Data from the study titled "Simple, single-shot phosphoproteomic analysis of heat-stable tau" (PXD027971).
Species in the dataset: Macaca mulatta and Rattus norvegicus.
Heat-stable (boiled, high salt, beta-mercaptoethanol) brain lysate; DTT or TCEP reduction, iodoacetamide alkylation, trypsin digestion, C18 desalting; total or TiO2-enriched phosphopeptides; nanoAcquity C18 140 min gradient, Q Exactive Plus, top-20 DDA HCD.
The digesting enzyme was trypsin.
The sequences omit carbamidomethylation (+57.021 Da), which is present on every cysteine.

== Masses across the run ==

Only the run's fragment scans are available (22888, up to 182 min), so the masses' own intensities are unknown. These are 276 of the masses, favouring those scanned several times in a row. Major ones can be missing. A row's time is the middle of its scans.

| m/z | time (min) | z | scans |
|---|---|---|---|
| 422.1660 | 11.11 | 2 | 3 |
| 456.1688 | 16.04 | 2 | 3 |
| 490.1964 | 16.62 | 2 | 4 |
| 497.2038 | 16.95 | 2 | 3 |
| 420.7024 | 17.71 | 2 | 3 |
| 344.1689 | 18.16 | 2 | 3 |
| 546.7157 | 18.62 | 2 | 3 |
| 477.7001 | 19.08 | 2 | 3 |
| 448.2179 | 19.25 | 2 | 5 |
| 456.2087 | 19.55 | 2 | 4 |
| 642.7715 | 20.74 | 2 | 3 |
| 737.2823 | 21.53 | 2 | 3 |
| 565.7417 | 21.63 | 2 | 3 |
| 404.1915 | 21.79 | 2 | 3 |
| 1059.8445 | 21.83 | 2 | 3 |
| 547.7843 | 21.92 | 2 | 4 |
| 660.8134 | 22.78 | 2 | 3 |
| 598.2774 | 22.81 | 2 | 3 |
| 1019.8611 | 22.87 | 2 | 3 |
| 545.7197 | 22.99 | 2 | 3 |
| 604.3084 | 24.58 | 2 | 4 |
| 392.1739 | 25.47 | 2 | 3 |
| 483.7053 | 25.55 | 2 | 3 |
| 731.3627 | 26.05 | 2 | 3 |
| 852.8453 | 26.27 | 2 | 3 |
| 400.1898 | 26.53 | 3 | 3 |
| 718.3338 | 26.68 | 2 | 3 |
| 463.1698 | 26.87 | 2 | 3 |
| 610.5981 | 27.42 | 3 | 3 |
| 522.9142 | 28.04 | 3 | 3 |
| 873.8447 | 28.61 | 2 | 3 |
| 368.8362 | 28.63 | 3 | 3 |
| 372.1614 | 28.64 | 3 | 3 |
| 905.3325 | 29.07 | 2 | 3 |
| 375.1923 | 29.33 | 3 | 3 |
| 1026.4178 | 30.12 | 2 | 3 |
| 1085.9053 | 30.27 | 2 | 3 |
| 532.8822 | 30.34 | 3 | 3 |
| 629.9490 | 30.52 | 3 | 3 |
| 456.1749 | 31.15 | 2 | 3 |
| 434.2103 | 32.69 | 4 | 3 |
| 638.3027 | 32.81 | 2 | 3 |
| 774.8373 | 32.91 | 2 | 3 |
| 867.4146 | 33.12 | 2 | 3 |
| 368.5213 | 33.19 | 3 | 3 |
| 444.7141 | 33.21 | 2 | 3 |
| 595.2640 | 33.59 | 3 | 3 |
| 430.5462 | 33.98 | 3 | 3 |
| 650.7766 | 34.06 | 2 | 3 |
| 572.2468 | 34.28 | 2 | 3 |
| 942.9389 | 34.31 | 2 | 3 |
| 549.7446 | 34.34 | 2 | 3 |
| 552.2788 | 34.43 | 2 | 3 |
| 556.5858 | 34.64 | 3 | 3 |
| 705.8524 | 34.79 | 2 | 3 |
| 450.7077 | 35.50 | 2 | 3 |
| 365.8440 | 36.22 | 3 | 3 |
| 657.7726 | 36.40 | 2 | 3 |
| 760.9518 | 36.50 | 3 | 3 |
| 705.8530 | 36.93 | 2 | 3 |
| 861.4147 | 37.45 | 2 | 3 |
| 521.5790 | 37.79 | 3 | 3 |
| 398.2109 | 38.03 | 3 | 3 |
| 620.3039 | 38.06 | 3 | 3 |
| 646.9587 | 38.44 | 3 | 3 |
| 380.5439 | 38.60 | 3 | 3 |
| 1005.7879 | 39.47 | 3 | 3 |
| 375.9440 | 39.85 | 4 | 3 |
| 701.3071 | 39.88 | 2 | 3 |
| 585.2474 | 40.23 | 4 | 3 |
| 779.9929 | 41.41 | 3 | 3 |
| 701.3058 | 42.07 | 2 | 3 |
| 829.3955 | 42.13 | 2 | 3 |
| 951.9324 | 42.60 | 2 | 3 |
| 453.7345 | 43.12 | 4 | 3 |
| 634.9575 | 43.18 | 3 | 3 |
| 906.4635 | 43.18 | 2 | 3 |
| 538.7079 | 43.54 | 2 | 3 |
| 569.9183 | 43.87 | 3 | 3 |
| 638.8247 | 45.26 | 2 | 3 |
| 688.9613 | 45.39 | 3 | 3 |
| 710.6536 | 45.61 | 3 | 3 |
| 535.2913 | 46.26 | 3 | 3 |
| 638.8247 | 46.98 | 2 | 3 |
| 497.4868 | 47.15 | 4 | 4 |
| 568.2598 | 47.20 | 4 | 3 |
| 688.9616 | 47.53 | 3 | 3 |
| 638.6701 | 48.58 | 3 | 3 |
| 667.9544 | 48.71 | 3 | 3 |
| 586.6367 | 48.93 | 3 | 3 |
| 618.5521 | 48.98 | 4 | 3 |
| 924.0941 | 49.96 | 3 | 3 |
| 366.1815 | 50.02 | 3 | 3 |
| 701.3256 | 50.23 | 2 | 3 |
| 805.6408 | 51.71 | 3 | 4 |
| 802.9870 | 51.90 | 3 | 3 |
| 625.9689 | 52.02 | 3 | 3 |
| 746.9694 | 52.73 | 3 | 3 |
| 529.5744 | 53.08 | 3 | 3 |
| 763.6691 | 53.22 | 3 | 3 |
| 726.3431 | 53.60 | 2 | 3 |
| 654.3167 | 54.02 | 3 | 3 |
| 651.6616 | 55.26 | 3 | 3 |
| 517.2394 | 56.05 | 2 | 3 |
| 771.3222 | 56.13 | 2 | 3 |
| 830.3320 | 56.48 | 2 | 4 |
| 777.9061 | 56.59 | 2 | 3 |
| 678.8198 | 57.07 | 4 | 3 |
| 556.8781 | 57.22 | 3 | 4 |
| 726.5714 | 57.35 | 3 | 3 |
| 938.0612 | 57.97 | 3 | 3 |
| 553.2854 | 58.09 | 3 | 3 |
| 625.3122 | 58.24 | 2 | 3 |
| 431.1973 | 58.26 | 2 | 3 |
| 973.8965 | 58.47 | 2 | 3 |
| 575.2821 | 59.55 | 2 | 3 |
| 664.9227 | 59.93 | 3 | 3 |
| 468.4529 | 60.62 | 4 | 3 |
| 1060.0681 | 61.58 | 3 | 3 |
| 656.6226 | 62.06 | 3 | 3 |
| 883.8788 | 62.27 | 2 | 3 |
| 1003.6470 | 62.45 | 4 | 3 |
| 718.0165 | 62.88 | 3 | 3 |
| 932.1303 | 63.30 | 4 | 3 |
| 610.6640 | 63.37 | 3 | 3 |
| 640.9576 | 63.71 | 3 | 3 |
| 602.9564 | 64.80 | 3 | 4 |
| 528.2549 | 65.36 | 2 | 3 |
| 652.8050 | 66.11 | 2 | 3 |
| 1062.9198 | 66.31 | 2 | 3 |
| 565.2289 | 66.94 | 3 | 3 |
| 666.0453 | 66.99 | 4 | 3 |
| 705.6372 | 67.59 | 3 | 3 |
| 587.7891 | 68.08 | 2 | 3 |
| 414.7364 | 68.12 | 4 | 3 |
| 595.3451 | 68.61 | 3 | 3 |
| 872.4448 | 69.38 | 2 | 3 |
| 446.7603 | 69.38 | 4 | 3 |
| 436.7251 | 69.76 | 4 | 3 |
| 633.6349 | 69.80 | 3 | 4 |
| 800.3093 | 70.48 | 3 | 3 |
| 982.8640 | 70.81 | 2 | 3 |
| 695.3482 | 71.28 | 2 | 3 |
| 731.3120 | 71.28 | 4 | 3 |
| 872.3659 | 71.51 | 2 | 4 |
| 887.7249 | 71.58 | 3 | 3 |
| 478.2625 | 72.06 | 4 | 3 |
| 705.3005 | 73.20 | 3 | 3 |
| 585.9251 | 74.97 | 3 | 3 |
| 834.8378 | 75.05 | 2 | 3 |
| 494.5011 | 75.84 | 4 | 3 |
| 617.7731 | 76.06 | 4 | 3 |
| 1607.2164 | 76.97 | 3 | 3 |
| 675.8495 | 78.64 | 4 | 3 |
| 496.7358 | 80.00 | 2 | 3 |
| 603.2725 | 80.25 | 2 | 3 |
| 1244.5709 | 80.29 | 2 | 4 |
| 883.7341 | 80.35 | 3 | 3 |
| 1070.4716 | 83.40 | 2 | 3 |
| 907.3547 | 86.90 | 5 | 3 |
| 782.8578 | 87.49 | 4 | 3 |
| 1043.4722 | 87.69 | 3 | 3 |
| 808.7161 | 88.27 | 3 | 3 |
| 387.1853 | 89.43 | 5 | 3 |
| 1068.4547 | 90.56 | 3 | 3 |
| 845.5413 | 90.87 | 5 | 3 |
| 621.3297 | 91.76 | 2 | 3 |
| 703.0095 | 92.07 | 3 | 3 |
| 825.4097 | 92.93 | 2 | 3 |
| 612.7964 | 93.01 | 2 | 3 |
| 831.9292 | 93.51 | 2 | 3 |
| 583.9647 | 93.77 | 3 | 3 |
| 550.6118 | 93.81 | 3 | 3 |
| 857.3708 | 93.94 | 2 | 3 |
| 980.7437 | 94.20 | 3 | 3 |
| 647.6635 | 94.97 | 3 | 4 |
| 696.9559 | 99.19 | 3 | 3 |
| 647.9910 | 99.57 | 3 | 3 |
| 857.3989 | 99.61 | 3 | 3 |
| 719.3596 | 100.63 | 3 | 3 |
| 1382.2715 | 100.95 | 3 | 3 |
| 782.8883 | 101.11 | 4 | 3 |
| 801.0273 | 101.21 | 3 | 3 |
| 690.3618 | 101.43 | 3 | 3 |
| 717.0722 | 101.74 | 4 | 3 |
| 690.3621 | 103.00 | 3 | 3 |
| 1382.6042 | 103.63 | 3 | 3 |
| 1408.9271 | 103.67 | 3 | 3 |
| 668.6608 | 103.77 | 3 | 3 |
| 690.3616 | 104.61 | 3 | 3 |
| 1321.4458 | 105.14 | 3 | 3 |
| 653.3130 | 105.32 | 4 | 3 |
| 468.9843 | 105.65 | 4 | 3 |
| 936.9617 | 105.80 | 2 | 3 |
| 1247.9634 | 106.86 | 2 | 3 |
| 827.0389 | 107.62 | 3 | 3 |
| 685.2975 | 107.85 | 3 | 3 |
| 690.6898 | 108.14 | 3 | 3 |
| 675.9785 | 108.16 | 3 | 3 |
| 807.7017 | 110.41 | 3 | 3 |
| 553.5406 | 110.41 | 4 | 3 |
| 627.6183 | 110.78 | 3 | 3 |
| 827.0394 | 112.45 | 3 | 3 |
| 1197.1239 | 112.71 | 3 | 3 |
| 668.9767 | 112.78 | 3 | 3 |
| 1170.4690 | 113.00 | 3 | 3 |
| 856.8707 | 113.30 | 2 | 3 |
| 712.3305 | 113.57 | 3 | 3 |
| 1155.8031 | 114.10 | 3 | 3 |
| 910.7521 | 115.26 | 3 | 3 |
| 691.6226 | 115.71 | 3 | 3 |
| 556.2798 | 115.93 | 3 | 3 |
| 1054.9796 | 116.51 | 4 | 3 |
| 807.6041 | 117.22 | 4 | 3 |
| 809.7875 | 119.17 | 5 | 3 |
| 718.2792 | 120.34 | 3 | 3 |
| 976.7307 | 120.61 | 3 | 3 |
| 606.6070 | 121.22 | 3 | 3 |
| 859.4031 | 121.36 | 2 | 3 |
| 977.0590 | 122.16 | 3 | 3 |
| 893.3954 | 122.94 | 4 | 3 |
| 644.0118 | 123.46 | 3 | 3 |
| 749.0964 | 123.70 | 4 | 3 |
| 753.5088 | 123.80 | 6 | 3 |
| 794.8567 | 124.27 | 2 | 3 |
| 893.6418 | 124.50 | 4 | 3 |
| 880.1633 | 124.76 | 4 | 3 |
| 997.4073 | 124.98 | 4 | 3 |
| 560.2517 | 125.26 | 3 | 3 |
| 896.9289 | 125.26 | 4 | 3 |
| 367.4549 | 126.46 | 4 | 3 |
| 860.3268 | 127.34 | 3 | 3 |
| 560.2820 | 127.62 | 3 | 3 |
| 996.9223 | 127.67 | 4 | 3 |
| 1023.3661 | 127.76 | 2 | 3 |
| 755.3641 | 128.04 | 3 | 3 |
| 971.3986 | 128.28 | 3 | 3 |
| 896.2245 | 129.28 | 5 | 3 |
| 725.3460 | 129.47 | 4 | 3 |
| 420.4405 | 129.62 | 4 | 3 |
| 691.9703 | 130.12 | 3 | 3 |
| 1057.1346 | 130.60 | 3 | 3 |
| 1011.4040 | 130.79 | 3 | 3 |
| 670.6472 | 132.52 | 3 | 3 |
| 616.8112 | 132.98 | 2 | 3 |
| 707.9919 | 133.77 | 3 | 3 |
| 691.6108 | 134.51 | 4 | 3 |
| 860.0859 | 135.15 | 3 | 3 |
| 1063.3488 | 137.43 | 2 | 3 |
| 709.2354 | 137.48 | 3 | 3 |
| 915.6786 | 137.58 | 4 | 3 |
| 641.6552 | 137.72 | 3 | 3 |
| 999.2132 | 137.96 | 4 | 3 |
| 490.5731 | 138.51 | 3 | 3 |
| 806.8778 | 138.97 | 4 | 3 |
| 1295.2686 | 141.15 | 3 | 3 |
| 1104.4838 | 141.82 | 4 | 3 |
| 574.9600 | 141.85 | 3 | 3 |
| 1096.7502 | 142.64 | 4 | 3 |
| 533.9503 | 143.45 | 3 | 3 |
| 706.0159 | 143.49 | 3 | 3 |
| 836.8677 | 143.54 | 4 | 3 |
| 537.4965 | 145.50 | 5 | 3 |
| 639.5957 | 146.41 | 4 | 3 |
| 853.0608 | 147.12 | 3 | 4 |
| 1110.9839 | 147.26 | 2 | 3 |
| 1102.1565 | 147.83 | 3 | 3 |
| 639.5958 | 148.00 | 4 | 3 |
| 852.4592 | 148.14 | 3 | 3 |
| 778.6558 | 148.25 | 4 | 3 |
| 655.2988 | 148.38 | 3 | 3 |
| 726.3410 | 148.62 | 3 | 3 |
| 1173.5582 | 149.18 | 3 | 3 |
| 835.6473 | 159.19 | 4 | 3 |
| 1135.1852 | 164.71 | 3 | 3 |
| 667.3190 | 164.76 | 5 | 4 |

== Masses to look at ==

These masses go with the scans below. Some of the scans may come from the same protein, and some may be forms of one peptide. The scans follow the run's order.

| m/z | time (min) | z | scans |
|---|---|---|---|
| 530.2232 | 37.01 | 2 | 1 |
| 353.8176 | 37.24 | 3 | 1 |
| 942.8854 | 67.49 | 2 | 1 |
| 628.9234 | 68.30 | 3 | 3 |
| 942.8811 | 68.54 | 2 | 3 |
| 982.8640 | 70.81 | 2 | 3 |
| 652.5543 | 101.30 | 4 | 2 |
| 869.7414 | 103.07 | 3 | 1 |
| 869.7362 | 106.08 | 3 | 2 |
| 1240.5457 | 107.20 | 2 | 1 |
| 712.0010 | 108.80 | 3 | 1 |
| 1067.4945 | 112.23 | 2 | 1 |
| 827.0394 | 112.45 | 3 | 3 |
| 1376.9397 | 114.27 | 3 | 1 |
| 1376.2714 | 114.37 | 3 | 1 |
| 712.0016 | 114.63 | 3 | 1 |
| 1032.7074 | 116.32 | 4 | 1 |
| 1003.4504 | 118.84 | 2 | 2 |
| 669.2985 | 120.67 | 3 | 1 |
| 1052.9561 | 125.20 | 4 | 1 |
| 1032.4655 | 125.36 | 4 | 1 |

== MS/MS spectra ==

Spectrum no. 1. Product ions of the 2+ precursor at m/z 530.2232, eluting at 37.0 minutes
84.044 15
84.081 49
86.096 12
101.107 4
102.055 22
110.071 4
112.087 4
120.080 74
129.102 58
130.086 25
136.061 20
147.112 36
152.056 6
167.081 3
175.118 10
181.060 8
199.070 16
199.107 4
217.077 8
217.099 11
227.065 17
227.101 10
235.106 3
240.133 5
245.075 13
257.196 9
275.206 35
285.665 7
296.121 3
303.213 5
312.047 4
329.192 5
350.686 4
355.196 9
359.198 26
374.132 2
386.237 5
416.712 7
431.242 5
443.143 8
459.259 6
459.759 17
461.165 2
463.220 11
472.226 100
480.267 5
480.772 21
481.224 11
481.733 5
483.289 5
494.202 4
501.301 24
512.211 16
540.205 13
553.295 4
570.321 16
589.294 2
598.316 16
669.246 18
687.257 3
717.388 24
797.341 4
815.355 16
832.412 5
Annotation:
- 147.112: y1
- 275.206: y2
- 501.301: y4
- 245.075: b2
- 129.102: y1-H2O
- 130.086: y1-NH3
- 257.196: y2-H2O
- 386.237: y3-H2O
- 483.289: y4-H2O
- 570.321: y5-H3PO4
- 285.665: y5-H3PO4++
- 717.388: y6-H3PO4
- 359.198: y6-H3PO4++
- 832.412: y7-H3PO4
- 416.712: y7-H3PO4++
- 227.065: b2-H2O
- 374.132: b3-H2O
- 461.165: b4-H3PO4
- 687.257: b6-H3PO4
- 102.055: a1
- 355.196: int PEK
- 84.044: immonium E-H2O
- 84.081: immonium K-NH3
- 101.107: immonium K
- 120.080: immonium F
Peptide call: EDFS(ph)PEKK
Certainty: near certain
Protein: Microtubule-associated protein 1B (Map1b, P15205, Rattus norvegicus)

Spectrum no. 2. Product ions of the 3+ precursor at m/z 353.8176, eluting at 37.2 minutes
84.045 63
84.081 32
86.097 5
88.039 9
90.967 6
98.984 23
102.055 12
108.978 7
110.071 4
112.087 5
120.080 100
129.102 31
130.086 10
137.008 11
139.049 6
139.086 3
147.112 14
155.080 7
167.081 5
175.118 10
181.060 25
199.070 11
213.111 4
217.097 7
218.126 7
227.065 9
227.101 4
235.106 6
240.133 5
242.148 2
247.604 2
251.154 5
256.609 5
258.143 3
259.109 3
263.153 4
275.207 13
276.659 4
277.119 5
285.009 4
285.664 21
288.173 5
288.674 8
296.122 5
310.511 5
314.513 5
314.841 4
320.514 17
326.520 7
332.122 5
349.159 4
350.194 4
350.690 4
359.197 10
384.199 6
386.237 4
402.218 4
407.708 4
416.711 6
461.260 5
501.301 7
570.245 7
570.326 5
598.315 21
The same neutral mass as scan 1, at another charge and at about the same time. Recurring here: scan 1's y1, y2 and y4.
Annotation:
- 147.112: y1
- 275.207: y2
- 501.301: y4
- 251.154: y4++
- 129.102: y1-H2O
- 130.086: y1-NH3
- 386.237: y3-H2O
- 242.148: y4-H2O++
- 570.326: y5-H3PO4
- 285.664: y5-H3PO4++
- 359.197: y6-H3PO4++
- 416.711: y7-H3PO4++
- 227.065: b2-H2O
- 102.055: a1
- 84.045: immonium E-H2O
- 84.081: immonium K-NH3
- 88.039: immonium D
- 120.080: immonium F
Peptide call: EDFS(ph)PEKK
Certainty: near certain
Protein: Microtubule-associated protein 1B (Map1b, P15205, Rattus norvegicus)

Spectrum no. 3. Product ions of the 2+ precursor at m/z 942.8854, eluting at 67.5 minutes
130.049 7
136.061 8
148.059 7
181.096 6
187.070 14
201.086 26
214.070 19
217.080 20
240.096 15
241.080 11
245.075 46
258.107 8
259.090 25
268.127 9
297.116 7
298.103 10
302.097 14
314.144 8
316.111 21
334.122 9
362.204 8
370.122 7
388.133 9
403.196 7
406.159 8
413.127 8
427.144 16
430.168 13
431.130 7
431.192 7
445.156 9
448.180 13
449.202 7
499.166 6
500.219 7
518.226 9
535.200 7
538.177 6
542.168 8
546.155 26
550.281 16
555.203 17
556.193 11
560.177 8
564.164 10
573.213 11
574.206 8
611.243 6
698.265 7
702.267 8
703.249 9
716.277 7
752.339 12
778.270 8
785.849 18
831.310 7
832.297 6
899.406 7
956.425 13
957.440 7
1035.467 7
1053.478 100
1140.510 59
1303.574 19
Annotation:
- 362.204: y4
- 550.281: y6
- 752.339: y8
- 899.406: y9
- 956.425: y10
- 1053.478: y11
- 1140.510: y12
- 1303.574: y13
- 217.080: b2
- 1035.467: y11-H2O
- 785.849: y16-H3PO4++
- 564.164: b5-H2O
- 449.202: int PTYS
Peptide call: ESS(ph)PTYSPGFSDSTSGAK
Certainty: very likely
Protein: Microtubule-associated protein 1B (Map1b, P15205, Rattus norvegicus)

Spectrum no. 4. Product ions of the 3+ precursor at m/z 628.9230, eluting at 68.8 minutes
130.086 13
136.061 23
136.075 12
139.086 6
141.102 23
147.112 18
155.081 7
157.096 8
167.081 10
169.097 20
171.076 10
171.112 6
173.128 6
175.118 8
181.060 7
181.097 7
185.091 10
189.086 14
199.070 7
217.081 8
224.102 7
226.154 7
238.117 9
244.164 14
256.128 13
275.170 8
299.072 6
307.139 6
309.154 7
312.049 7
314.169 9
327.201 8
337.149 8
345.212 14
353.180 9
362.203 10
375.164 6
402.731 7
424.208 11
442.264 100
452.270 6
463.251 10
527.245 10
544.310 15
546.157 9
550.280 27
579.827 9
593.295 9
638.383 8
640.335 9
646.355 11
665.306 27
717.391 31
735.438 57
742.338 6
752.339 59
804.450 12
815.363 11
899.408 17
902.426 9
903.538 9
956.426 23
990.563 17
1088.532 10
The same neutral mass as scan 3, in a different charge state. A modification may sit on another residue here, which would move the fragments between the two sites. The peaks in common include scan 3's b2, y4, y6, y8, y9 and y10.
Annotation:
- 147.112: y1
- 275.170: y3
- 362.203: y4
- 463.251: y5
- 550.280: y6
- 665.306: y7
- 752.339: y8
- 899.408: y9
- 956.426: y10
- 527.245: y11++
- 217.081: b2
- 130.086: y1-NH3
- 742.338: y15-H3PO4++
- 199.070: b2-H2O
- 189.086: a2
- 136.075: immonium Y
Peptide call: ESSPTYS(ph)PGFSDSTSGAK
Certainty: likely
Other contenders: ESS(ph)PTYSPGFSDSTSGAK [long shot]; ESSPT(ph)YSPGFSDSTSGAK [long shot]
The doubt is over which residue is modified.
Protein: Microtubule-associated protein 1B (Map1b, P15205, Rattus norvegicus)

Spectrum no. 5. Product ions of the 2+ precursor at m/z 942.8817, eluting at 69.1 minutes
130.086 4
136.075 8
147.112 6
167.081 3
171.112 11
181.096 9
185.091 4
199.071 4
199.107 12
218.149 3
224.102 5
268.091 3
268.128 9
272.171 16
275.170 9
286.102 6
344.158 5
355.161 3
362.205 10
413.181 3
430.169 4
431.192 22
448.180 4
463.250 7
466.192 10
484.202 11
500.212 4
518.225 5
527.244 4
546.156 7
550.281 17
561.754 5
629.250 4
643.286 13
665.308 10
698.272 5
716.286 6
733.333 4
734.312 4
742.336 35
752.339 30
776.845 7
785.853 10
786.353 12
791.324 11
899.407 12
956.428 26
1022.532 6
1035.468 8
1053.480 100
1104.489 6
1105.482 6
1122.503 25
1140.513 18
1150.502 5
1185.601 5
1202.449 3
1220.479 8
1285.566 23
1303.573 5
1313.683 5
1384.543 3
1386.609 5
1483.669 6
Same precursor as scan 3, but 2 min later. A modification may sit on another residue here, which would move the fragments between the two sites. Shared peaks include that scan's y4, y6, y8, y9, y10 and y11.
Annotation:
- 147.112: y1
- 218.149: y2
- 275.170: y3
- 362.205: y4
- 463.250: y5
- 550.281: y6
- 665.308: y7
- 752.339: y8
- 899.407: y9
- 956.428: y10
- 1053.480: y11
- 527.244: y11++
- 1220.479: y12
- 791.324: y15++
- 130.086: y1-NH3
- 1035.468: y11-H2O
- 1122.503: y12-H3PO4
- 561.754: y12-H3PO4++
- 1285.566: y13-H3PO4
- 643.286: y13-H3PO4++
- 1386.609: y14-H3PO4
- 1483.669: y15-H3PO4
- 742.336: y15-H3PO4++
- 785.853: y16-H3PO4++
- 199.071: b2-H2O
- 286.102: b3-H2O
- 484.202: b5-H2O
- 167.081: int SP-H2O
- 171.112: int PT-CO
- 181.096: int PT-H2O
- 185.091: int SP
- 199.107: int PT
- 136.075: immonium Y
- 786.353: y16-H3PO4++ 13C
Peptide call: ESSPTYS(ph)PGFSDSTSGAK
Certainty: near certain
Protein: Microtubule-associated protein 1B (Map1b, P15205, Rattus norvegicus)

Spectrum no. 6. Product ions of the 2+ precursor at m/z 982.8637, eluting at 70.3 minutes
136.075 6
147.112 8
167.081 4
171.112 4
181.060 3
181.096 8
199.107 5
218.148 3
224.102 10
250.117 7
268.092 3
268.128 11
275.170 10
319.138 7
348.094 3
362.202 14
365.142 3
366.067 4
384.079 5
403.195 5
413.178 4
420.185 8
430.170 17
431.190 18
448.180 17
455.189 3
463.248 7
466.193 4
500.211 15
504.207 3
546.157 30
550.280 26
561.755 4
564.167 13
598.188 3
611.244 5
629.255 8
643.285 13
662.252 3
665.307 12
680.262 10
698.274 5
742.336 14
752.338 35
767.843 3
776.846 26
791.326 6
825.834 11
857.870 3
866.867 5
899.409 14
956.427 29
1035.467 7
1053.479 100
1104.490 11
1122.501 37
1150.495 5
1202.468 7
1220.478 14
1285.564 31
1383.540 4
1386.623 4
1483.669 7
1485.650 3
Relative to scan 3, this peptide measures about 79.96 Da heavier. Recurring here: scan 3's y4, y6, y8, y9, y10 and y11. Shifted by that mass: scan 3's y12 to 1220.478, y13 to 1383.540.
Annotation:
- 147.112: y1
- 218.148: y2
- 275.170: y3
- 362.202: y4
- 463.248: y5
- 550.280: y6
- 665.307: y7
- 752.338: y8
- 899.409: y9
- 956.427: y10
- 1053.479: y11
- 1220.478: y12
- 1383.540: y13
- 791.326: y15++
- 384.079: b3
- 1035.467: y11-H2O
- 1122.501: y12-H3PO4
- 1202.468: y12-H2O
- 561.755: y12-H3PO4++
- 1285.564: y13-H3PO4
- 643.285: y13-H3PO4++
- 1483.669: y15-H3PO4
- 742.336: y15-H3PO4++
- 825.834: y16-H3PO4++
- 366.067: b3-H2O
- 564.167: b5-H2O
- 171.112: int PT-CO
- 181.096: int PT-H2O
- 199.107: int PT
- 504.207: int PGFSD
- 136.075: immonium Y
Peptide call: ESS(ph)PTYS(ph)PGFSDSTSGAK
Certainty: very likely
Other contenders: ES(ph)SPTYS(ph)PGFSDSTSGAK [long shot]
The doubt is over which residue is modified.
Protein: Microtubule-associated protein 1B (Map1b, P15205, Rattus norvegicus)

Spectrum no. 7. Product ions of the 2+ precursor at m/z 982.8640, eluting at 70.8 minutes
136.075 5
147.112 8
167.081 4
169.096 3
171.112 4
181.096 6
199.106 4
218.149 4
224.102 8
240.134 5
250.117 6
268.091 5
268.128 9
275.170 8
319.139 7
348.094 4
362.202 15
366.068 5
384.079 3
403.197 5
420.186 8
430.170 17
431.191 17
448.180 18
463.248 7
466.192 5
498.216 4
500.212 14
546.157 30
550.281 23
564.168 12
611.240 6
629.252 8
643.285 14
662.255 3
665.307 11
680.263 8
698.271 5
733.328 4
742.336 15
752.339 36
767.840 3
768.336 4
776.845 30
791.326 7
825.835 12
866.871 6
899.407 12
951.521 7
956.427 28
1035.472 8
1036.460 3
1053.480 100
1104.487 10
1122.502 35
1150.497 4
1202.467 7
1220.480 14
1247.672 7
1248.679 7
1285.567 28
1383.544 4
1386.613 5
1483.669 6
The same precursor as scan 6. Shared peaks include scan 6's y7, y8, y9, y10, y11, y12, y13 and y15++.
Annotation:
- 147.112: y1
- 218.149: y2
- 275.170: y3
- 362.202: y4
- 463.248: y5
- 550.281: y6
- 665.307: y7
- 752.339: y8
- 899.407: y9
- 956.427: y10
- 1053.480: y11
- 1220.480: y12
- 1383.544: y13
- 791.326: y15++
- 384.079: b3
- 1035.472: y11-H2O
- 1036.460: y11-NH3
- 1122.502: y12-H3PO4
- 1202.467: y12-H2O
- 1285.567: y13-H3PO4
- 643.285: y13-H3PO4++
- 1386.613: y14-H3PO4
- 1483.669: y15-H3PO4
- 742.336: y15-H3PO4++
- 825.835: y16-H3PO4++
- 366.068: b3-H2O
- 564.168: b5-H2O
- 171.112: int PT-CO
- 181.096: int PT-H2O
- 199.106: int PT
- 136.075: immonium Y
Peptide call: ESS(ph)PTYS(ph)PGFSDSTSGAK
Certainty: very likely
Other contenders: ES(ph)SPTYS(ph)PGFSDSTSGAK [long shot]
The doubt is over which residue is modified.
Protein: Microtubule-associated protein 1B (Map1b, P15205, Rattus norvegicus)

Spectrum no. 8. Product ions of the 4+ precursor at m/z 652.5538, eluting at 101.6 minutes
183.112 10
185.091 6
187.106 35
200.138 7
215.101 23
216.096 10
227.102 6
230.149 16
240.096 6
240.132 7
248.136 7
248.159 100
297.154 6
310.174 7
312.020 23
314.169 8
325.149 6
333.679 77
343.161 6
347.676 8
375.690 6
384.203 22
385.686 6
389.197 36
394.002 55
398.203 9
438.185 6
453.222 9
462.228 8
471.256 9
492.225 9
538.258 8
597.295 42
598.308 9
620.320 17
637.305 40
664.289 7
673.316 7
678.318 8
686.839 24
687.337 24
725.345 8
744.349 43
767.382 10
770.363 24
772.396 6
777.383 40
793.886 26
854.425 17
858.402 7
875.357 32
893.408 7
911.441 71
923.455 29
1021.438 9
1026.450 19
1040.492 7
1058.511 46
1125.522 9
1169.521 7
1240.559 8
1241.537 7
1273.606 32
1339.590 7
Annotation:
- 248.159: y2
- 492.225: y4
- 620.320: y5
- 767.382: y6
- 384.203: y6++
- 854.425: y7
- 911.441: y8
- 1058.511: y9
- 1273.606: y11
- 637.305: y11++
- 686.839: y12++
- 744.349: y13++
- 793.886: y14++
- 471.256: b5
- 1021.438: b10
- 230.149: y2-H2O
- 375.690: y6-NH3++
- 1040.492: y9-H2O
- 678.318: y12-NH3++
- 597.295: b7-H3PO4
- 347.676: b8-H3PO4++
- 875.357: b9-H2O
- 398.203: b9-H3PO4++
- 438.185: b9-H2O++
- 923.455: b10-H3PO4
- 462.228: b10-H3PO4++
- 187.106: int VS
- 215.101: int VD
- 216.096: int SQ
- 314.169: int VDV
- 343.161: int QVD
- 687.337: y12++ 13C
Peptide call: KLGGDGS(ph)PTQVDVSQFGSFKEDTK
Certainty: near certain
Protein: Microtubule-associated protein 1B (Map1b, P15205, Rattus norvegicus)

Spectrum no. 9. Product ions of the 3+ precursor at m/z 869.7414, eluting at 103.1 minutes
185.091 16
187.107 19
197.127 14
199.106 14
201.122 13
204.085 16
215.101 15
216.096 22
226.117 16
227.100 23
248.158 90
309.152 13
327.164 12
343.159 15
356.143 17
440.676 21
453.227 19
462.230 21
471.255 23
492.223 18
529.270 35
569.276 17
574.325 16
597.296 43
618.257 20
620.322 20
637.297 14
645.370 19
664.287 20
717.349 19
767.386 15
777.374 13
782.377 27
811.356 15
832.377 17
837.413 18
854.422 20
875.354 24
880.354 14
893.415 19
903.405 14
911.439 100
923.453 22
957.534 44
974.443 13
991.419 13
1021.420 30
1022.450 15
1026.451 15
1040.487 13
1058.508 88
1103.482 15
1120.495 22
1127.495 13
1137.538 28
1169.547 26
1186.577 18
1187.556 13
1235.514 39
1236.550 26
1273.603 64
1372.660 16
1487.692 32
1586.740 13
Same neutral mass as scan 8, in a different charge state. The peaks in common include scan 8's y4, y5, y6, y7, y8, y9, y11 and y11++.
Annotation:
- 248.158: y2
- 492.223: y4
- 620.322: y5
- 767.386: y6
- 854.422: y7
- 911.439: y8
- 1058.508: y9
- 1186.577: y10
- 1273.603: y11
- 637.297: y11++
- 1372.660: y12
- 1487.692: y13
- 1586.740: y14
- 1040.487: y18++
- 471.255: b5
- 1021.420: b10
- 1120.495: b11
- 1235.514: b12
- 618.257: b12++
- 837.413: y7-NH3
- 893.415: y8-H2O
- 1169.547: y10-NH3
- 597.296: b7-H3PO4
- 875.354: b9-H2O
- 923.453: b10-H3PO4
- 462.230: b10-H3PO4++
- 1103.482: b11-NH3
- 1137.538: b12-H3PO4
- 569.276: b12-H3PO4++
- 187.107: int VS
- 199.106: int PT
- 215.101: int VD
- 216.096: int SQ
- 309.152: int PTQ-H2O
- 327.164: int PTQ
- 343.159: int QVD
Peptide call: KLGGDGS(ph)PTQVDVSQFGSFKEDTK
Certainty: near certain
Protein: Microtubule-associated protein 1B (Map1b, P15205, Rattus norvegicus)

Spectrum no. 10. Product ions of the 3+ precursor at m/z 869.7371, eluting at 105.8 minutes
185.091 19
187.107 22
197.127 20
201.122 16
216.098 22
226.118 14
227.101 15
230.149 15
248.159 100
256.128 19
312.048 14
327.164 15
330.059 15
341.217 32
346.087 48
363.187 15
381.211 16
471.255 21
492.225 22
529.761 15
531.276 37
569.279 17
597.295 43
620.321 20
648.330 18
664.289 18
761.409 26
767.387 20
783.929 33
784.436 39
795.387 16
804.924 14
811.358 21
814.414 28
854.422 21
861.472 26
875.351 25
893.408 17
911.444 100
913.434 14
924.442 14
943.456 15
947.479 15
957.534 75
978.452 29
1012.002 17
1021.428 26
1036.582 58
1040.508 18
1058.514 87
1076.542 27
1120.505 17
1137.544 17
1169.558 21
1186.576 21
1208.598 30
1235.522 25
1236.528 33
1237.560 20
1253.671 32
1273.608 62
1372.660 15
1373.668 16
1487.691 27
The same neutral mass as scan 8, at another charge, but 4 min later. Shared peaks include scan 8's y2, y4, y5, y6, y7, y8, y9 and y11.
Annotation:
- 248.159: y2
- 363.187: y3
- 492.225: y4
- 620.321: y5
- 767.387: y6
- 854.422: y7
- 911.444: y8
- 1058.514: y9
- 529.761: y9++
- 1186.576: y10
- 1273.608: y11
- 1372.660: y12
- 1487.691: y13
- 471.255: b5
- 1021.428: b10
- 1120.505: b11
- 1235.522: b12
- 230.149: y2-H2O
- 1040.508: y9-H2O
- 1169.558: y10-NH3
- 256.128: b6-NH3++
- 597.295: b7-H3PO4
- 795.387: b9-H3PO4
- 875.351: b9-H2O
- 1137.544: b12-H3PO4
- 569.279: b12-H3PO4++
- 187.107: int VS
- 216.098: int SQ
- 327.164: int PTQ
- 1236.528: b12 13C
- 1373.668: y12 13C
Peptide call: KLGGDGS(ph)PTQVDVSQFGSFKEDTK
Certainty: very likely
Protein: Microtubule-associated protein 1B (Map1b, P15205, Rattus norvegicus)

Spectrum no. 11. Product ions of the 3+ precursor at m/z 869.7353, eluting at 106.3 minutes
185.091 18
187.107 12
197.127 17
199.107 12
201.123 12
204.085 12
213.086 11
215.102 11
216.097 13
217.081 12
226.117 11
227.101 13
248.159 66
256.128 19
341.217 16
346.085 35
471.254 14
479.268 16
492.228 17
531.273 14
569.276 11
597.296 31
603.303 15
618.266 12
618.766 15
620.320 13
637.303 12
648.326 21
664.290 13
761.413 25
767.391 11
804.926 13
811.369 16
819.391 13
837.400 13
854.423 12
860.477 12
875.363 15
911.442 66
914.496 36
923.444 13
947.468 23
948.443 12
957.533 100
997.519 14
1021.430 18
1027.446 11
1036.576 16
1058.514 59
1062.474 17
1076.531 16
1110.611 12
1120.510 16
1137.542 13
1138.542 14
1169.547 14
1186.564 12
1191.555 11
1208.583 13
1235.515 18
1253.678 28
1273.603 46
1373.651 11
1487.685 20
Same neutral mass as scan 8, at another charge, but 5 min later. Recurring here: that scan's y4, y5, y6, y7, y8, y9, y11 and y11++.
Annotation:
- 248.159: y2
- 492.228: y4
- 620.320: y5
- 767.391: y6
- 854.423: y7
- 911.442: y8
- 1058.514: y9
- 1186.564: y10
- 1273.603: y11
- 637.303: y11++
- 1487.685: y13
- 471.254: b5
- 1021.430: b10
- 1120.510: b11
- 1235.515: b12
- 618.266: b12++
- 603.303: y5-NH3
- 837.400: y7-NH3
- 1169.547: y10-NH3
- 948.443: y17-NH3++
- 256.128: b6-NH3++
- 597.296: b7-H3PO4
- 875.363: b9-H2O
- 923.444: b10-H3PO4
- 1137.542: b12-H3PO4
- 569.276: b12-H3PO4++
- 187.107: int VS
- 199.107: int PT
- 215.102: int VD
- 216.097: int SQ
- 217.081: int DT
- 618.766: b12++ 13C
- 1138.542: b12-H3PO4 13C
Peptide call: KLGGDGS(ph)PTQVDVSQFGSFKEDTK
Certainty: very likely
Protein: Microtubule-associated protein 1B (Map1b, P15205, Rattus norvegicus)

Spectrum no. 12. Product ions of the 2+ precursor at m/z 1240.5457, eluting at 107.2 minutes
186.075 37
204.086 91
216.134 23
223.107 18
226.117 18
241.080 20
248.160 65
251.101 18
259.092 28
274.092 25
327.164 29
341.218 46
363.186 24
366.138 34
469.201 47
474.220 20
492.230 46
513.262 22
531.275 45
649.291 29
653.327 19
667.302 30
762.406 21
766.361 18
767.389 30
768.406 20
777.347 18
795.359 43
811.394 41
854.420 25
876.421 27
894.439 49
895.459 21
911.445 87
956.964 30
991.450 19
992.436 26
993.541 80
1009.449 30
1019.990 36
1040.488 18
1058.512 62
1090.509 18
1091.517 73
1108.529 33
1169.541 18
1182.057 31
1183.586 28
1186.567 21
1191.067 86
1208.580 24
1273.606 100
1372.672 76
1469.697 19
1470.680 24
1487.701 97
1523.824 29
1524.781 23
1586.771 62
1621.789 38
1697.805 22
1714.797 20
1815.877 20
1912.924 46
Annotation:
- 248.160: y2
- 363.186: y3
- 492.230: y4
- 767.389: y6
- 854.420: y7
- 911.445: y8
- 1058.512: y9
- 1186.567: y10
- 1273.606: y11
- 1372.672: y12
- 1487.701: y13
- 1586.771: y14
- 1815.877: y16
- 1912.924: y17
- 956.964: y17++
- 474.220: y4-H2O
- 1169.541: y10-NH3
- 1469.697: y13-H2O
- 1697.805: y15-NH3
- 1019.990: y19-H3PO4++
- 469.201: b6-H3PO4
- 667.302: b8-H3PO4
- 795.359: b9-H3PO4
- 894.439: b10-H3PO4
- 1009.449: b11-H3PO4
- 1108.529: b12-H3PO4
- 1470.680: b15-H3PO4
- 1191.067: precursor-H3PO4++
- 327.164: int PTQ
Peptide call: LGGDGS(ph)PTQVDVSQFGSFKEDTK picked at isotope +1
Certainty: near certain
Protein: Microtubule-associated protein 1B (Map1b, P15205, Rattus norvegicus)

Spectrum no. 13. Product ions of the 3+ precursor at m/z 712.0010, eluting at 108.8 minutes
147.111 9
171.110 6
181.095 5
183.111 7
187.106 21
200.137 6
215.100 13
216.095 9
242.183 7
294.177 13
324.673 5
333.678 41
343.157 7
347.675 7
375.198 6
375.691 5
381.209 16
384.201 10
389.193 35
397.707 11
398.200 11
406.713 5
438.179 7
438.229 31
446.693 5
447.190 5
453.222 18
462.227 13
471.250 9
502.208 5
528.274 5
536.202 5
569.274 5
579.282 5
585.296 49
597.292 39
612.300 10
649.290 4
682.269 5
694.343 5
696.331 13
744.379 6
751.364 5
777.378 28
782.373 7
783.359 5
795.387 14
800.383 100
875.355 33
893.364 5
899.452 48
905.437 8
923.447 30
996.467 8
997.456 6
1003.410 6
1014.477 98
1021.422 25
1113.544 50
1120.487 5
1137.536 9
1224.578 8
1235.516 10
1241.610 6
Compared with scan 11, this peptide measures about 473.20 Da lighter. Shared peaks include that scan's b5, b10, b11 and b12. Moved by the same mass: scan 11's y8 to 438.229 (y4 here), y11 to 800.383 (y7 here), y13 to 1014.477 (y9 here).
Annotation:
- 147.111: y1
- 294.177: y2
- 381.209: y3
- 438.229: y4
- 585.296: y5
- 800.383: y7
- 899.452: y8
- 1014.477: y9
- 1113.544: y10
- 1241.610: y11
- 242.183: b2
- 471.250: b5
- 528.274: b6
- 893.364: b9
- 447.190: b9++
- 1021.422: b10
- 1120.487: b11
- 1235.516: b12
- 696.331: y6-NH3
- 782.373: y7-H2O
- 783.359: y7-NH3
- 996.467: y9-H2O
- 997.456: y9-NH3
- 1224.578: y11-NH3
- 612.300: y11-H2O++
- 597.292: b7-H3PO4
- 694.343: b8-H3PO4
- 347.675: b8-H3PO4++
- 795.387: b9-H3PO4
- 875.355: b9-H2O
- 398.200: b9-H3PO4++
- 438.179: b9-H2O++
- 923.447: b10-H3PO4
- 1003.410: b10-H2O
- 462.227: b10-H3PO4++
- 502.208: b10-H2O++
- 1137.536: b12-H3PO4
- 569.274: b12-H3PO4++
- 171.110: int LG
- 187.106: int VS
- 215.100: int VD
- 216.095: int SQ
- 343.157: int QVD
Peptide call: KLGGDGS(ph)PTQVDVSQFGSFK
Certainty: near certain
Protein: Microtubule-associated protein 1B (Map1b, P15205, Rattus norvegicus)

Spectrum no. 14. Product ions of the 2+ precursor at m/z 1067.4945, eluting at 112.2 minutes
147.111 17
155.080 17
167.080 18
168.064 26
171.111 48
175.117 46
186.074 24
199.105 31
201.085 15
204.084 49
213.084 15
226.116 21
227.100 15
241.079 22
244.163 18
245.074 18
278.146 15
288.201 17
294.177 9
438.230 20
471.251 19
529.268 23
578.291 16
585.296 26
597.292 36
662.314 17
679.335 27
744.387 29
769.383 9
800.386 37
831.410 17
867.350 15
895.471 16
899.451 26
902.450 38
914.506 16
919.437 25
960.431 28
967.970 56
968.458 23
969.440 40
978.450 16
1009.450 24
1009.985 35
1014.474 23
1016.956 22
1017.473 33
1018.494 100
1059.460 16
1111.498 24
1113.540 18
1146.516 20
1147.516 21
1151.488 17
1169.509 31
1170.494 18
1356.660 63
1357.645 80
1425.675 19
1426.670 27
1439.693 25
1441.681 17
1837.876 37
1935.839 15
Same neutral mass as scan 13, in a different charge state, but 3 min later. Shared peaks include scan 13's y1, y2, y4, y5, y7, y8, y9 and y10.
Annotation:
- 147.111: y1
- 294.177: y2
- 438.230: y4
- 585.296: y5
- 800.386: y7
- 899.451: y8
- 1014.474: y9
- 1113.540: y10
- 1439.693: y13
- 471.251: b5
- 597.292: b7-H3PO4
- 662.314: b14-H3PO4++
- 1018.494: precursor-H3PO4++
Peptide call: KLGGDGS(ph)PTQVDVSQFGSFK
Certainty: near certain
Protein: Microtubule-associated protein 1B (Map1b, P15205, Rattus norvegicus)

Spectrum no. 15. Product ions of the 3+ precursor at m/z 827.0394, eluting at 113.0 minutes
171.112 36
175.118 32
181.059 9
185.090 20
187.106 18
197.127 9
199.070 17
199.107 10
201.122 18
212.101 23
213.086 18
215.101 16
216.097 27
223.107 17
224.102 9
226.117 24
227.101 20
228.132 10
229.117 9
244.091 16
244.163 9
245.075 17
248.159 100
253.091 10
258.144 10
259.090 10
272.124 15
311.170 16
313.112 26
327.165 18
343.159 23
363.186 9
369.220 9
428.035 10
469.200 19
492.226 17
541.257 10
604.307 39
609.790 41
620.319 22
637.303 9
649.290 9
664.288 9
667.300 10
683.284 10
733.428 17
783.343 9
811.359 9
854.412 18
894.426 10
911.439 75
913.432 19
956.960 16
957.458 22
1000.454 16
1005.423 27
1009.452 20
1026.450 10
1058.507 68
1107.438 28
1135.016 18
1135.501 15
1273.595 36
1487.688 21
Relative to scan 11, this peptide measures about 128.09 Da lighter. Recurring here: scan 11's y4, y5, y7, y8, y9, y11, y11++ and y13. Moved by the same mass: that scan's b5 to 343.159 (b4 here).
Annotation:
- 248.159: y2
- 363.186: y3
- 492.226: y4
- 620.319: y5
- 854.412: y7
- 911.439: y8
- 1058.507: y9
- 1273.595: y11
- 637.303: y11++
- 1487.688: y13
- 956.960: y17++
- 171.112: b2
- 228.132: b3
- 343.159: b4
- 469.200: b6-H3PO4
- 667.300: b8-H3PO4
- 894.426: b10-H3PO4
- 1009.452: b11-H3PO4
- 187.106: int VS
- 199.107: int PT
- 215.101: int VD
- 216.097: int SQ
- 245.075: int ED
- 258.144: int KE
- 327.165: int PTQ
- 541.257: int PTQVD
- 957.458: y17++ 13C
Peptide call: LGGDGS(ph)PTQVDVSQFGSFKEDTK
Certainty: near certain
Protein: Microtubule-associated protein 1B (Map1b, P15205, Rattus norvegicus)

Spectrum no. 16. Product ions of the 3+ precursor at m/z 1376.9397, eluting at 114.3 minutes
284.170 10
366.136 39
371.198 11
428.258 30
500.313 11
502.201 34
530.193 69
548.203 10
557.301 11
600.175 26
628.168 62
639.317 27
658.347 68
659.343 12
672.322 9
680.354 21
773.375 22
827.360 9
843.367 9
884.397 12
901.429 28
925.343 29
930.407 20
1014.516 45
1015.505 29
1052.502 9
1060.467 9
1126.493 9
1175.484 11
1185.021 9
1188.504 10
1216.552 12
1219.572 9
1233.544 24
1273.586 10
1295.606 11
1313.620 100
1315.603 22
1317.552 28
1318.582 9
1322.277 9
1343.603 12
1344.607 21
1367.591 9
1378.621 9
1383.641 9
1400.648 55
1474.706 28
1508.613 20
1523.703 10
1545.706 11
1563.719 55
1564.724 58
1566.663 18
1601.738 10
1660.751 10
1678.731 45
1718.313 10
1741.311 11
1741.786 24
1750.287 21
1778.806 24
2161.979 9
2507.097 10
Annotation:
- 284.170: y2
- 371.198: y3
- 658.347: y6
- 773.375: y7
- 901.429: y8
- 1014.516: y9
- 1216.552: y11
- 1313.620: y12
- 1400.648: y13
- 1563.719: y14
- 1678.731: y15
- 2161.979: y20
- 1378.621: y25++
- 1564.724: y29++
- 1741.786: y33++
- 1508.613: b14
- 1060.467: b20++
- 1175.484: b22++
- 884.397: y8-NH3
- 1295.606: y12-H2O
- 1383.641: y13-NH3
- 1545.706: y14-H2O
- 1660.751: y15-H2O
- 628.168: b5-NH3
- 925.343: b8-NH3
- 1273.586: b13-H3PO4
- 1233.544: b24-H3PO4++
- 1343.603: precursor-H3PO4+++
Peptide call: QS(ph)PDHPTVGAGMLHITENGPTEVDYSPSDIQDSSLSHK picked at isotope +2
Certainty: toss-up
Other contenders: QS(ph)PDHPTVGAGMLHITEN(deam)GPTEVDYSPSDIQDSSLSHK picked at isotope +1 [long shot]; Q(deam)S(ph)PDHPTVGAGMLHITENGPTEVDYSPSDIQDSSLSHK picked at isotope +1 [long shot]
Either deamidation, or the instrument picked a heavier isotope.
Protein: Microtubule-associated protein 1B (Map1b, P15205, Rattus norvegicus)

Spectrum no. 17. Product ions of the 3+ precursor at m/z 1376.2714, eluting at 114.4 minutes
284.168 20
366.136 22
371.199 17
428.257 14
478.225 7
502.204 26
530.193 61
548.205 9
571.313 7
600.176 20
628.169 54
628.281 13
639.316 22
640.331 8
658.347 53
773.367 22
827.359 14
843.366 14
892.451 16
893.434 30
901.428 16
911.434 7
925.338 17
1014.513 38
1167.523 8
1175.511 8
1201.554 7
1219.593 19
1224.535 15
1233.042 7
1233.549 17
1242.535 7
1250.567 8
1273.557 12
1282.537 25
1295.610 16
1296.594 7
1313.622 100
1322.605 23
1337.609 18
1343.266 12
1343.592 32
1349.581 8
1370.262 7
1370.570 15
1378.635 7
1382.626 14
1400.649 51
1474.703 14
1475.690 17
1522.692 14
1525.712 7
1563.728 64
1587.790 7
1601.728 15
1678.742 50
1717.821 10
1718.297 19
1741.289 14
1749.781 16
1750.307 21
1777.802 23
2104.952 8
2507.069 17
Annotation:
- 284.168: y2
- 371.199: y3
- 571.313: y5
- 658.347: y6
- 773.367: y7
- 901.428: y8
- 1014.513: y9
- 1313.622: y12
- 1400.649: y13
- 1563.728: y14
- 1678.742: y15
- 1777.802: y16
- 2104.952: y19
- 1378.635: y25++
- 1175.511: b22++
- 1282.537: b24++
- 640.331: y6-H2O
- 1295.610: y12-H2O
- 1296.594: y12-NH3
- 1382.626: y13-H2O
- 628.169: b5-NH3
- 925.338: b8-NH3
- 1233.549: b24-H3PO4++
- 1273.557: b24-H2O++
- 1343.592: precursor-H3PO4+++
- 1370.262: precursor-H2O+++
Peptide call: QS(ph)PDHPTVGAGMLHITENGPTEVDYSPSDIQDSSLSHK
Certainty: likely
Other contenders: QSPDHPT(ph)VGAGMLHITENGPTEVDYSPSDIQDSSLSHK [long shot]
The doubt is over which residue is modified.
Protein: Microtubule-associated protein 1B (Map1b, P15205, Rattus norvegicus)

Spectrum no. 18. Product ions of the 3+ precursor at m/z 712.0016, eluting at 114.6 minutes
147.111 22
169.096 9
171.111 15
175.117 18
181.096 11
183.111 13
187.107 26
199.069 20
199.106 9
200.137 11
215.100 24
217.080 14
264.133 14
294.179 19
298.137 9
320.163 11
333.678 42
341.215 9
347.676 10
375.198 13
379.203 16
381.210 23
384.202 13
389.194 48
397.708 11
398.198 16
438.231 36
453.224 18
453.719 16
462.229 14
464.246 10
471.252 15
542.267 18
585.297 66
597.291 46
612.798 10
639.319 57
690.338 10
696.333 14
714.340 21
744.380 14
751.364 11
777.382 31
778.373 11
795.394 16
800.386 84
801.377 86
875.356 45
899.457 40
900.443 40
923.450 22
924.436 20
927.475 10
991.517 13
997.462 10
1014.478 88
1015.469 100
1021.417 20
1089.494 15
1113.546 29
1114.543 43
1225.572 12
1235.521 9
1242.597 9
The same precursor as scan 13, but 6 min later. Shared peaks include scan 13's y2, y3, y4, y5, y7, y8, y9 and y10.
Annotation:
- 147.111: y1
- 294.179: y2
- 381.210: y3
- 438.231: y4
- 585.297: y5
- 800.386: y7
- 899.457: y8
- 1014.478: y9
- 1113.546: y10
- 471.252: b5
- 1021.417: b10
- 1235.521: b12
- 696.333: y6-NH3
- 997.462: y9-NH3
- 612.798: y11-NH3++
- 597.291: b7-H3PO4
- 347.676: b8-H3PO4++
- 795.394: b9-H3PO4
- 875.356: b9-H2O
- 398.198: b9-H3PO4++
- 923.450: b10-H3PO4
- 462.229: b10-H3PO4++
- 169.096: int VS-H2O
- 171.111: int LG
- 181.096: int PT-H2O
- 187.107: int VS
- 199.106: int PT
- 215.100: int VD
Peptide call: KLGGDGS(ph)PTQVDVSQFGSFK
Certainty: near certain
Protein: Microtubule-associated protein 1B (Map1b, P15205, Rattus norvegicus)

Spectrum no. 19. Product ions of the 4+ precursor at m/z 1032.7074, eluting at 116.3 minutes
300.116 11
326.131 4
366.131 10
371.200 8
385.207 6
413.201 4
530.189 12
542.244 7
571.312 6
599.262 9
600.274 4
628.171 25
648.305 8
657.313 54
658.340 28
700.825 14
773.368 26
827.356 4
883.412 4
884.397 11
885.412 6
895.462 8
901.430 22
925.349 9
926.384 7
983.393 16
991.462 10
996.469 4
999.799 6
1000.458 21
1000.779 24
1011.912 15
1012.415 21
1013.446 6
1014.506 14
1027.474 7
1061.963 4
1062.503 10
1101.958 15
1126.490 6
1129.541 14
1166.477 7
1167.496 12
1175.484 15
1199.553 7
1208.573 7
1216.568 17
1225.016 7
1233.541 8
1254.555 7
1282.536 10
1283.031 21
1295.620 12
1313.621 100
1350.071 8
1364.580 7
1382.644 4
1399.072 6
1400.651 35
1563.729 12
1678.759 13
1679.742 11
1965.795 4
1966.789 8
Annotation:
- 371.200: y3
- 571.312: y5
- 658.340: y6
- 773.368: y7
- 901.430: y8
- 1014.506: y9
- 1129.541: y10
- 1216.568: y11
- 1313.621: y12
- 657.313: y12++
- 1400.651: y13
- 700.825: y13++
- 1563.729: y14
- 1678.759: y15
- 1000.779: y27+++
- 1062.503: y30+++
- 926.384: b17++
- 1965.795: b18
- 1011.912: b19++
- 1175.484: b22++
- 1225.016: b23++
- 1282.536: b24++
- 883.412: y8-H2O
- 884.397: y8-NH3
- 1199.553: y11-NH3
- 600.274: y11-NH3++
- 1295.620: y12-H2O
- 648.305: y12-H2O++
- 1382.644: y13-H2O
- 628.171: b5-NH3
- 925.349: b8-NH3
- 1101.958: b21-H2O++
- 1126.490: b22-H3PO4++
- 1166.477: b22-H2O++
- 1233.541: b24-H3PO4++
- 1399.072: b26-NH3++
- 300.116: int PSD
- 413.201: int PSDI
- 542.244: int PTEVD
- 1012.415: b19++ 13C
- 1283.031: b24++ 13C
- 1966.789: b18 13C
Peptide call: QS(ph)PDHPTVGAGMLHITENGPTEVDYSPSDIQDSSLSHK picked at isotope +1
Certainty: likely
Other contenders: QSPDHPTVGAGMLHIT(ph)EN(deam)GPTEVDYSPSDIQDSSLSHK [long shot]
Protein: Microtubule-associated protein 1B (Map1b, P15205, Rattus norvegicus), if the peptide is right

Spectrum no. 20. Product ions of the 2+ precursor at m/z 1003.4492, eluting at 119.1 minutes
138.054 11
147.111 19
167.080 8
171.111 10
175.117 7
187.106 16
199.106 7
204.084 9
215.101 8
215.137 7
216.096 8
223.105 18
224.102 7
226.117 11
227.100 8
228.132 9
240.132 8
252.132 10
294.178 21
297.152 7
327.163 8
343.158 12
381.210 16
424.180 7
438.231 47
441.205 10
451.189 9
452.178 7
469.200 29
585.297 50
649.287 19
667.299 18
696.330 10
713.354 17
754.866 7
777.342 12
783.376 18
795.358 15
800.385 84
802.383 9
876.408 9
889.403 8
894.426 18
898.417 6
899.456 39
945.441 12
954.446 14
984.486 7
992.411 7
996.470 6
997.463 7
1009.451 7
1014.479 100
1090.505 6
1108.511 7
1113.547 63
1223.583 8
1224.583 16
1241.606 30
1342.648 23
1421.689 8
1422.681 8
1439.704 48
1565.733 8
Against scan 14, this peptide measures about 128.09 Da lighter. Recurring here: that scan's y2, y4, y5, y7, y8, y9, y10 and y13. Moved by the same mass: that scan's b5 to 343.158 (b4 here).
Annotation:
- 147.111: y1
- 294.178: y2
- 381.210: y3
- 438.231: y4
- 585.297: y5
- 713.354: y6
- 800.385: y7
- 899.456: y8
- 1014.479: y9
- 1113.547: y10
- 1241.606: y11
- 1342.648: y12
- 1439.704: y13
- 171.111: b2
- 228.132: b3
- 343.158: b4
- 696.330: y6-NH3
- 996.470: y9-H2O
- 1223.583: y11-H2O
- 1224.583: y11-NH3
- 1421.689: y13-H2O
- 1422.681: y13-NH3
- 754.866: y14-H3PO4++
- 1565.733: y15-H3PO4
- 783.376: y15-H3PO4++
- 469.200: b6-H3PO4
- 667.299: b8-H3PO4
- 795.358: b9-H3PO4
- 894.426: b10-H3PO4
- 1009.451: b11-H3PO4
- 1108.511: b12-H3PO4
- 954.446: precursor-H3PO4++
- 187.106: int VS
- 199.106: int PT
- 215.101: int VD
- 216.096: int SQ
- 327.163: int PTQ
Peptide call: LGGDGS(ph)PTQVDVSQFGSFK
Certainty: near certain
Protein: Microtubule-associated protein 1B (Map1b, P15205, Rattus norvegicus)

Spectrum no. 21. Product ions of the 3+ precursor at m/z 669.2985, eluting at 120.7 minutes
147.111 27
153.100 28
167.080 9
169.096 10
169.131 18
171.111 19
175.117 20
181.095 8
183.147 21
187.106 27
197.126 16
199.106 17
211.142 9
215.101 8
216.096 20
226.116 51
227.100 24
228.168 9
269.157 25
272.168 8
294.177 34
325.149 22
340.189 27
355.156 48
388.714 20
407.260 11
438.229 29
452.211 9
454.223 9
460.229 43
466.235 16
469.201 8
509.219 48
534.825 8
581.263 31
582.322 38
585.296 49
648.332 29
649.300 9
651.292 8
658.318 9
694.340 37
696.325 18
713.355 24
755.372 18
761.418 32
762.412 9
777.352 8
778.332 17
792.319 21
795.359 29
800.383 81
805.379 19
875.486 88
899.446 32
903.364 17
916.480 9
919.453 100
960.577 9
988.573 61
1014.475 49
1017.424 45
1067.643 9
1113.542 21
Same neutral mass as scan 20, in a different charge state, but 2 min later. Shared peaks include scan 20's y2, y4, y5, y6, y7, y8, y9 and y10.
Annotation:
- 147.111: y1
- 294.177: y2
- 438.229: y4
- 585.296: y5
- 713.355: y6
- 800.383: y7
- 899.446: y8
- 1014.475: y9
- 1113.542: y10
- 171.111: b2
- 696.325: y6-NH3
- 153.100: b2-H2O
- 325.149: b4-H2O
- 469.201: b6-H3PO4
- 795.359: b9-H3PO4
Peptide call: LGGDGS(ph)PTQVDVSQFGSFK
Certainty: likely
Other contenders: LGGDGSPT(ph)QVDVSQFGSFK [long shot]
The doubt is over which residue is modified.
Protein: Microtubule-associated protein 1B (Map1b, P15205, Rattus norvegicus)

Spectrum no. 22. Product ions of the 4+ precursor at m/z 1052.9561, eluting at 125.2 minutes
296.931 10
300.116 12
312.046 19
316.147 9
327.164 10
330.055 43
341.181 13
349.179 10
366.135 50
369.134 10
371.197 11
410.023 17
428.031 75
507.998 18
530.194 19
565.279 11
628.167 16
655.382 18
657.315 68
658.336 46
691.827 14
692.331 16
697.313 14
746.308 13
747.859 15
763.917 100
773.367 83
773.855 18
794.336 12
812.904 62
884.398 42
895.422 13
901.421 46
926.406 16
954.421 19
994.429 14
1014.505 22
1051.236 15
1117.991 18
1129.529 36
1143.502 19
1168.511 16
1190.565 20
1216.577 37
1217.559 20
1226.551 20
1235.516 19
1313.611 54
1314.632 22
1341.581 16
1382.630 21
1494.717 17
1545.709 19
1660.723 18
Annotation:
- 371.197: y3
- 658.336: y6
- 773.367: y7
- 901.421: y8
- 1014.505: y9
- 1129.529: y10
- 1216.577: y11
- 1313.611: y12
- 657.315: y12++
- 926.406: b17++
- 884.398: y8-NH3
- 1382.630: y13-H3PO4
- 691.827: y13-H3PO4++
- 1545.709: y14-H3PO4
- 1660.723: y15-H3PO4
- 628.167: b5-NH3
- 300.116: int PSD
- 316.147: int SDI
- 692.331: y13-H3PO4++ 13C
Peptide call: QS(ph)PDHPTVGAGMLHITENGPTEVDYS(ph)PSDIQDSSLSHK picked at isotope +2
Certainty: likely
Protein: Microtubule-associated protein 1B (Map1b, P15205, Rattus norvegicus), if the peptide is right

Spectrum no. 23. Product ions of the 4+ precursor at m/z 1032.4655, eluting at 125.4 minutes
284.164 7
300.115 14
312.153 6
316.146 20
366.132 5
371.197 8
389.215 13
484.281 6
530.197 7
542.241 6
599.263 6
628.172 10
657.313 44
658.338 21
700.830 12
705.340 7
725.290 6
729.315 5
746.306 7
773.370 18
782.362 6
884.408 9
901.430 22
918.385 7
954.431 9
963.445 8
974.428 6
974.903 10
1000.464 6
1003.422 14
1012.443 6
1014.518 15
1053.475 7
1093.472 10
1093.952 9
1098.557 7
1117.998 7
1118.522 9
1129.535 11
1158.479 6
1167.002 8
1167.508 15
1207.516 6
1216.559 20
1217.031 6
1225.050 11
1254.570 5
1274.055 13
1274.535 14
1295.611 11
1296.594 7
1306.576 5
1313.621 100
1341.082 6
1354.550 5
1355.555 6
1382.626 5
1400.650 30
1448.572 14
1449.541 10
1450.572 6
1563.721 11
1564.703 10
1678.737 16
Annotation:
- 284.164: y2
- 371.197: y3
- 484.281: y4
- 658.338: y6
- 773.370: y7
- 901.430: y8
- 1014.518: y9
- 1129.535: y10
- 1216.559: y11
- 1313.621: y12
- 657.313: y12++
- 1400.650: y13
- 700.830: y13++
- 1563.721: y14
- 782.362: y14++
- 1678.737: y15
- 1564.703: y29++
- 1225.050: b23++
- 884.408: y8-NH3
- 1295.611: y12-H2O
- 1296.594: y12-NH3
- 1382.626: y13-H2O
- 628.172: b5-NH3
- 1354.550: b13-NH3
- 746.306: b14-NH3++
- 974.428: b18-H2O++
- 974.903: b18-NH3++
- 1003.422: b19-NH3++
- 1167.002: b22-NH3++
- 1355.555: b25-NH3++
- 300.115: int PSD
- 316.146: int SDI
- 542.241: int PTEVD
- 1167.508: b22-NH3++ 13C
Peptide call: QS(ph)PDHPTVGAGMLHITENGPTEVDYSPSDIQDSSLSHK
Certainty: likely
Protein: Microtubule-associated protein 1B (Map1b, P15205, Rattus norvegicus), if the peptide is right

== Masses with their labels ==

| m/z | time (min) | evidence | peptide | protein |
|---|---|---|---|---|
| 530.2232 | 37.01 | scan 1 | EDFS(ph)PEKK | Map1b |
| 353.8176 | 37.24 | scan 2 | EDFS(ph)PEKK | Map1b |
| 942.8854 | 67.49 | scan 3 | ESS(ph)PTYSPGFSDSTSGAK | Map1b |
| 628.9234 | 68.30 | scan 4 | ESSPTYS(ph)PGFSDSTSGAK (site uncertain) | Map1b |
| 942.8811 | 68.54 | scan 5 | ESSPTYS(ph)PGFSDSTSGAK | Map1b |
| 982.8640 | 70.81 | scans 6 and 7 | ESS(ph)PTYS(ph)PGFSDSTSGAK (site uncertain) | Map1b |
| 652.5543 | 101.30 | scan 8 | KLGGDGS(ph)PTQVDVSQFGSFKEDTK | Map1b |
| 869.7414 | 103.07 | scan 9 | KLGGDGS(ph)PTQVDVSQFGSFKEDTK | Map1b |
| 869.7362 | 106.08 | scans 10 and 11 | KLGGDGS(ph)PTQVDVSQFGSFKEDTK | Map1b |
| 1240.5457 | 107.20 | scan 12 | LGGDGS(ph)PTQVDVSQFGSFKEDTK picked at isotope +1 | Map1b |
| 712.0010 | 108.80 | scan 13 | KLGGDGS(ph)PTQVDVSQFGSFK | Map1b |
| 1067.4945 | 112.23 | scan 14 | KLGGDGS(ph)PTQVDVSQFGSFK | Map1b |
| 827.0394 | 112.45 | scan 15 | LGGDGS(ph)PTQVDVSQFGSFKEDTK | Map1b |
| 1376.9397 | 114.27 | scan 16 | QS(ph)PDHPTVGAGMLHITENGPTEVDYSPSDIQDSSLSHK picked at isotope +2 (uncertain) | Map1b |
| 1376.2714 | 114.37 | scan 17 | QS(ph)PDHPTVGAGMLHITENGPTEVDYSPSDIQDSSLSHK (site uncertain) | Map1b |
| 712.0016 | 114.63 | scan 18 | KLGGDGS(ph)PTQVDVSQFGSFK | Map1b |
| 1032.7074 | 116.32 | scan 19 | QS(ph)PDHPTVGAGMLHITENGPTEVDYSPSDIQDSSLSHK picked at isotope +1 (uncertain) | Map1b, if the peptide is right |
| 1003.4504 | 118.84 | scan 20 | LGGDGS(ph)PTQVDVSQFGSFK | Map1b |
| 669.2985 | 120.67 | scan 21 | LGGDGS(ph)PTQVDVSQFGSFK (site uncertain) | Map1b |
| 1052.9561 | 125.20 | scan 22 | QS(ph)PDHPTVGAGMLHITENGPTEVDYS(ph)PSDIQDSSLSHK picked at isotope +2 (uncertain) | Map1b, if the peptide is right |
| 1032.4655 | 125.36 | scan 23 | QS(ph)PDHPTVGAGMLHITENGPTEVDYSPSDIQDSSLSHK (uncertain) | Map1b, if the peptide is right |

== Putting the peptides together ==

- Scans 1, 2, 3, 4, 5, 6, 7, 8, 9, 10, 11, 12, 13, 14, 15, 16, 17, 18, 20 and 21: 7 peptides of Microtubule-associated protein 1B (Map1b, P15205, Rattus norvegicus). These scans cover residues 1462-1469, 1488-1511, 1658-1695 and 1784-1801 of its 2461 residues. Scans 19, 22 and 23 may belong here too.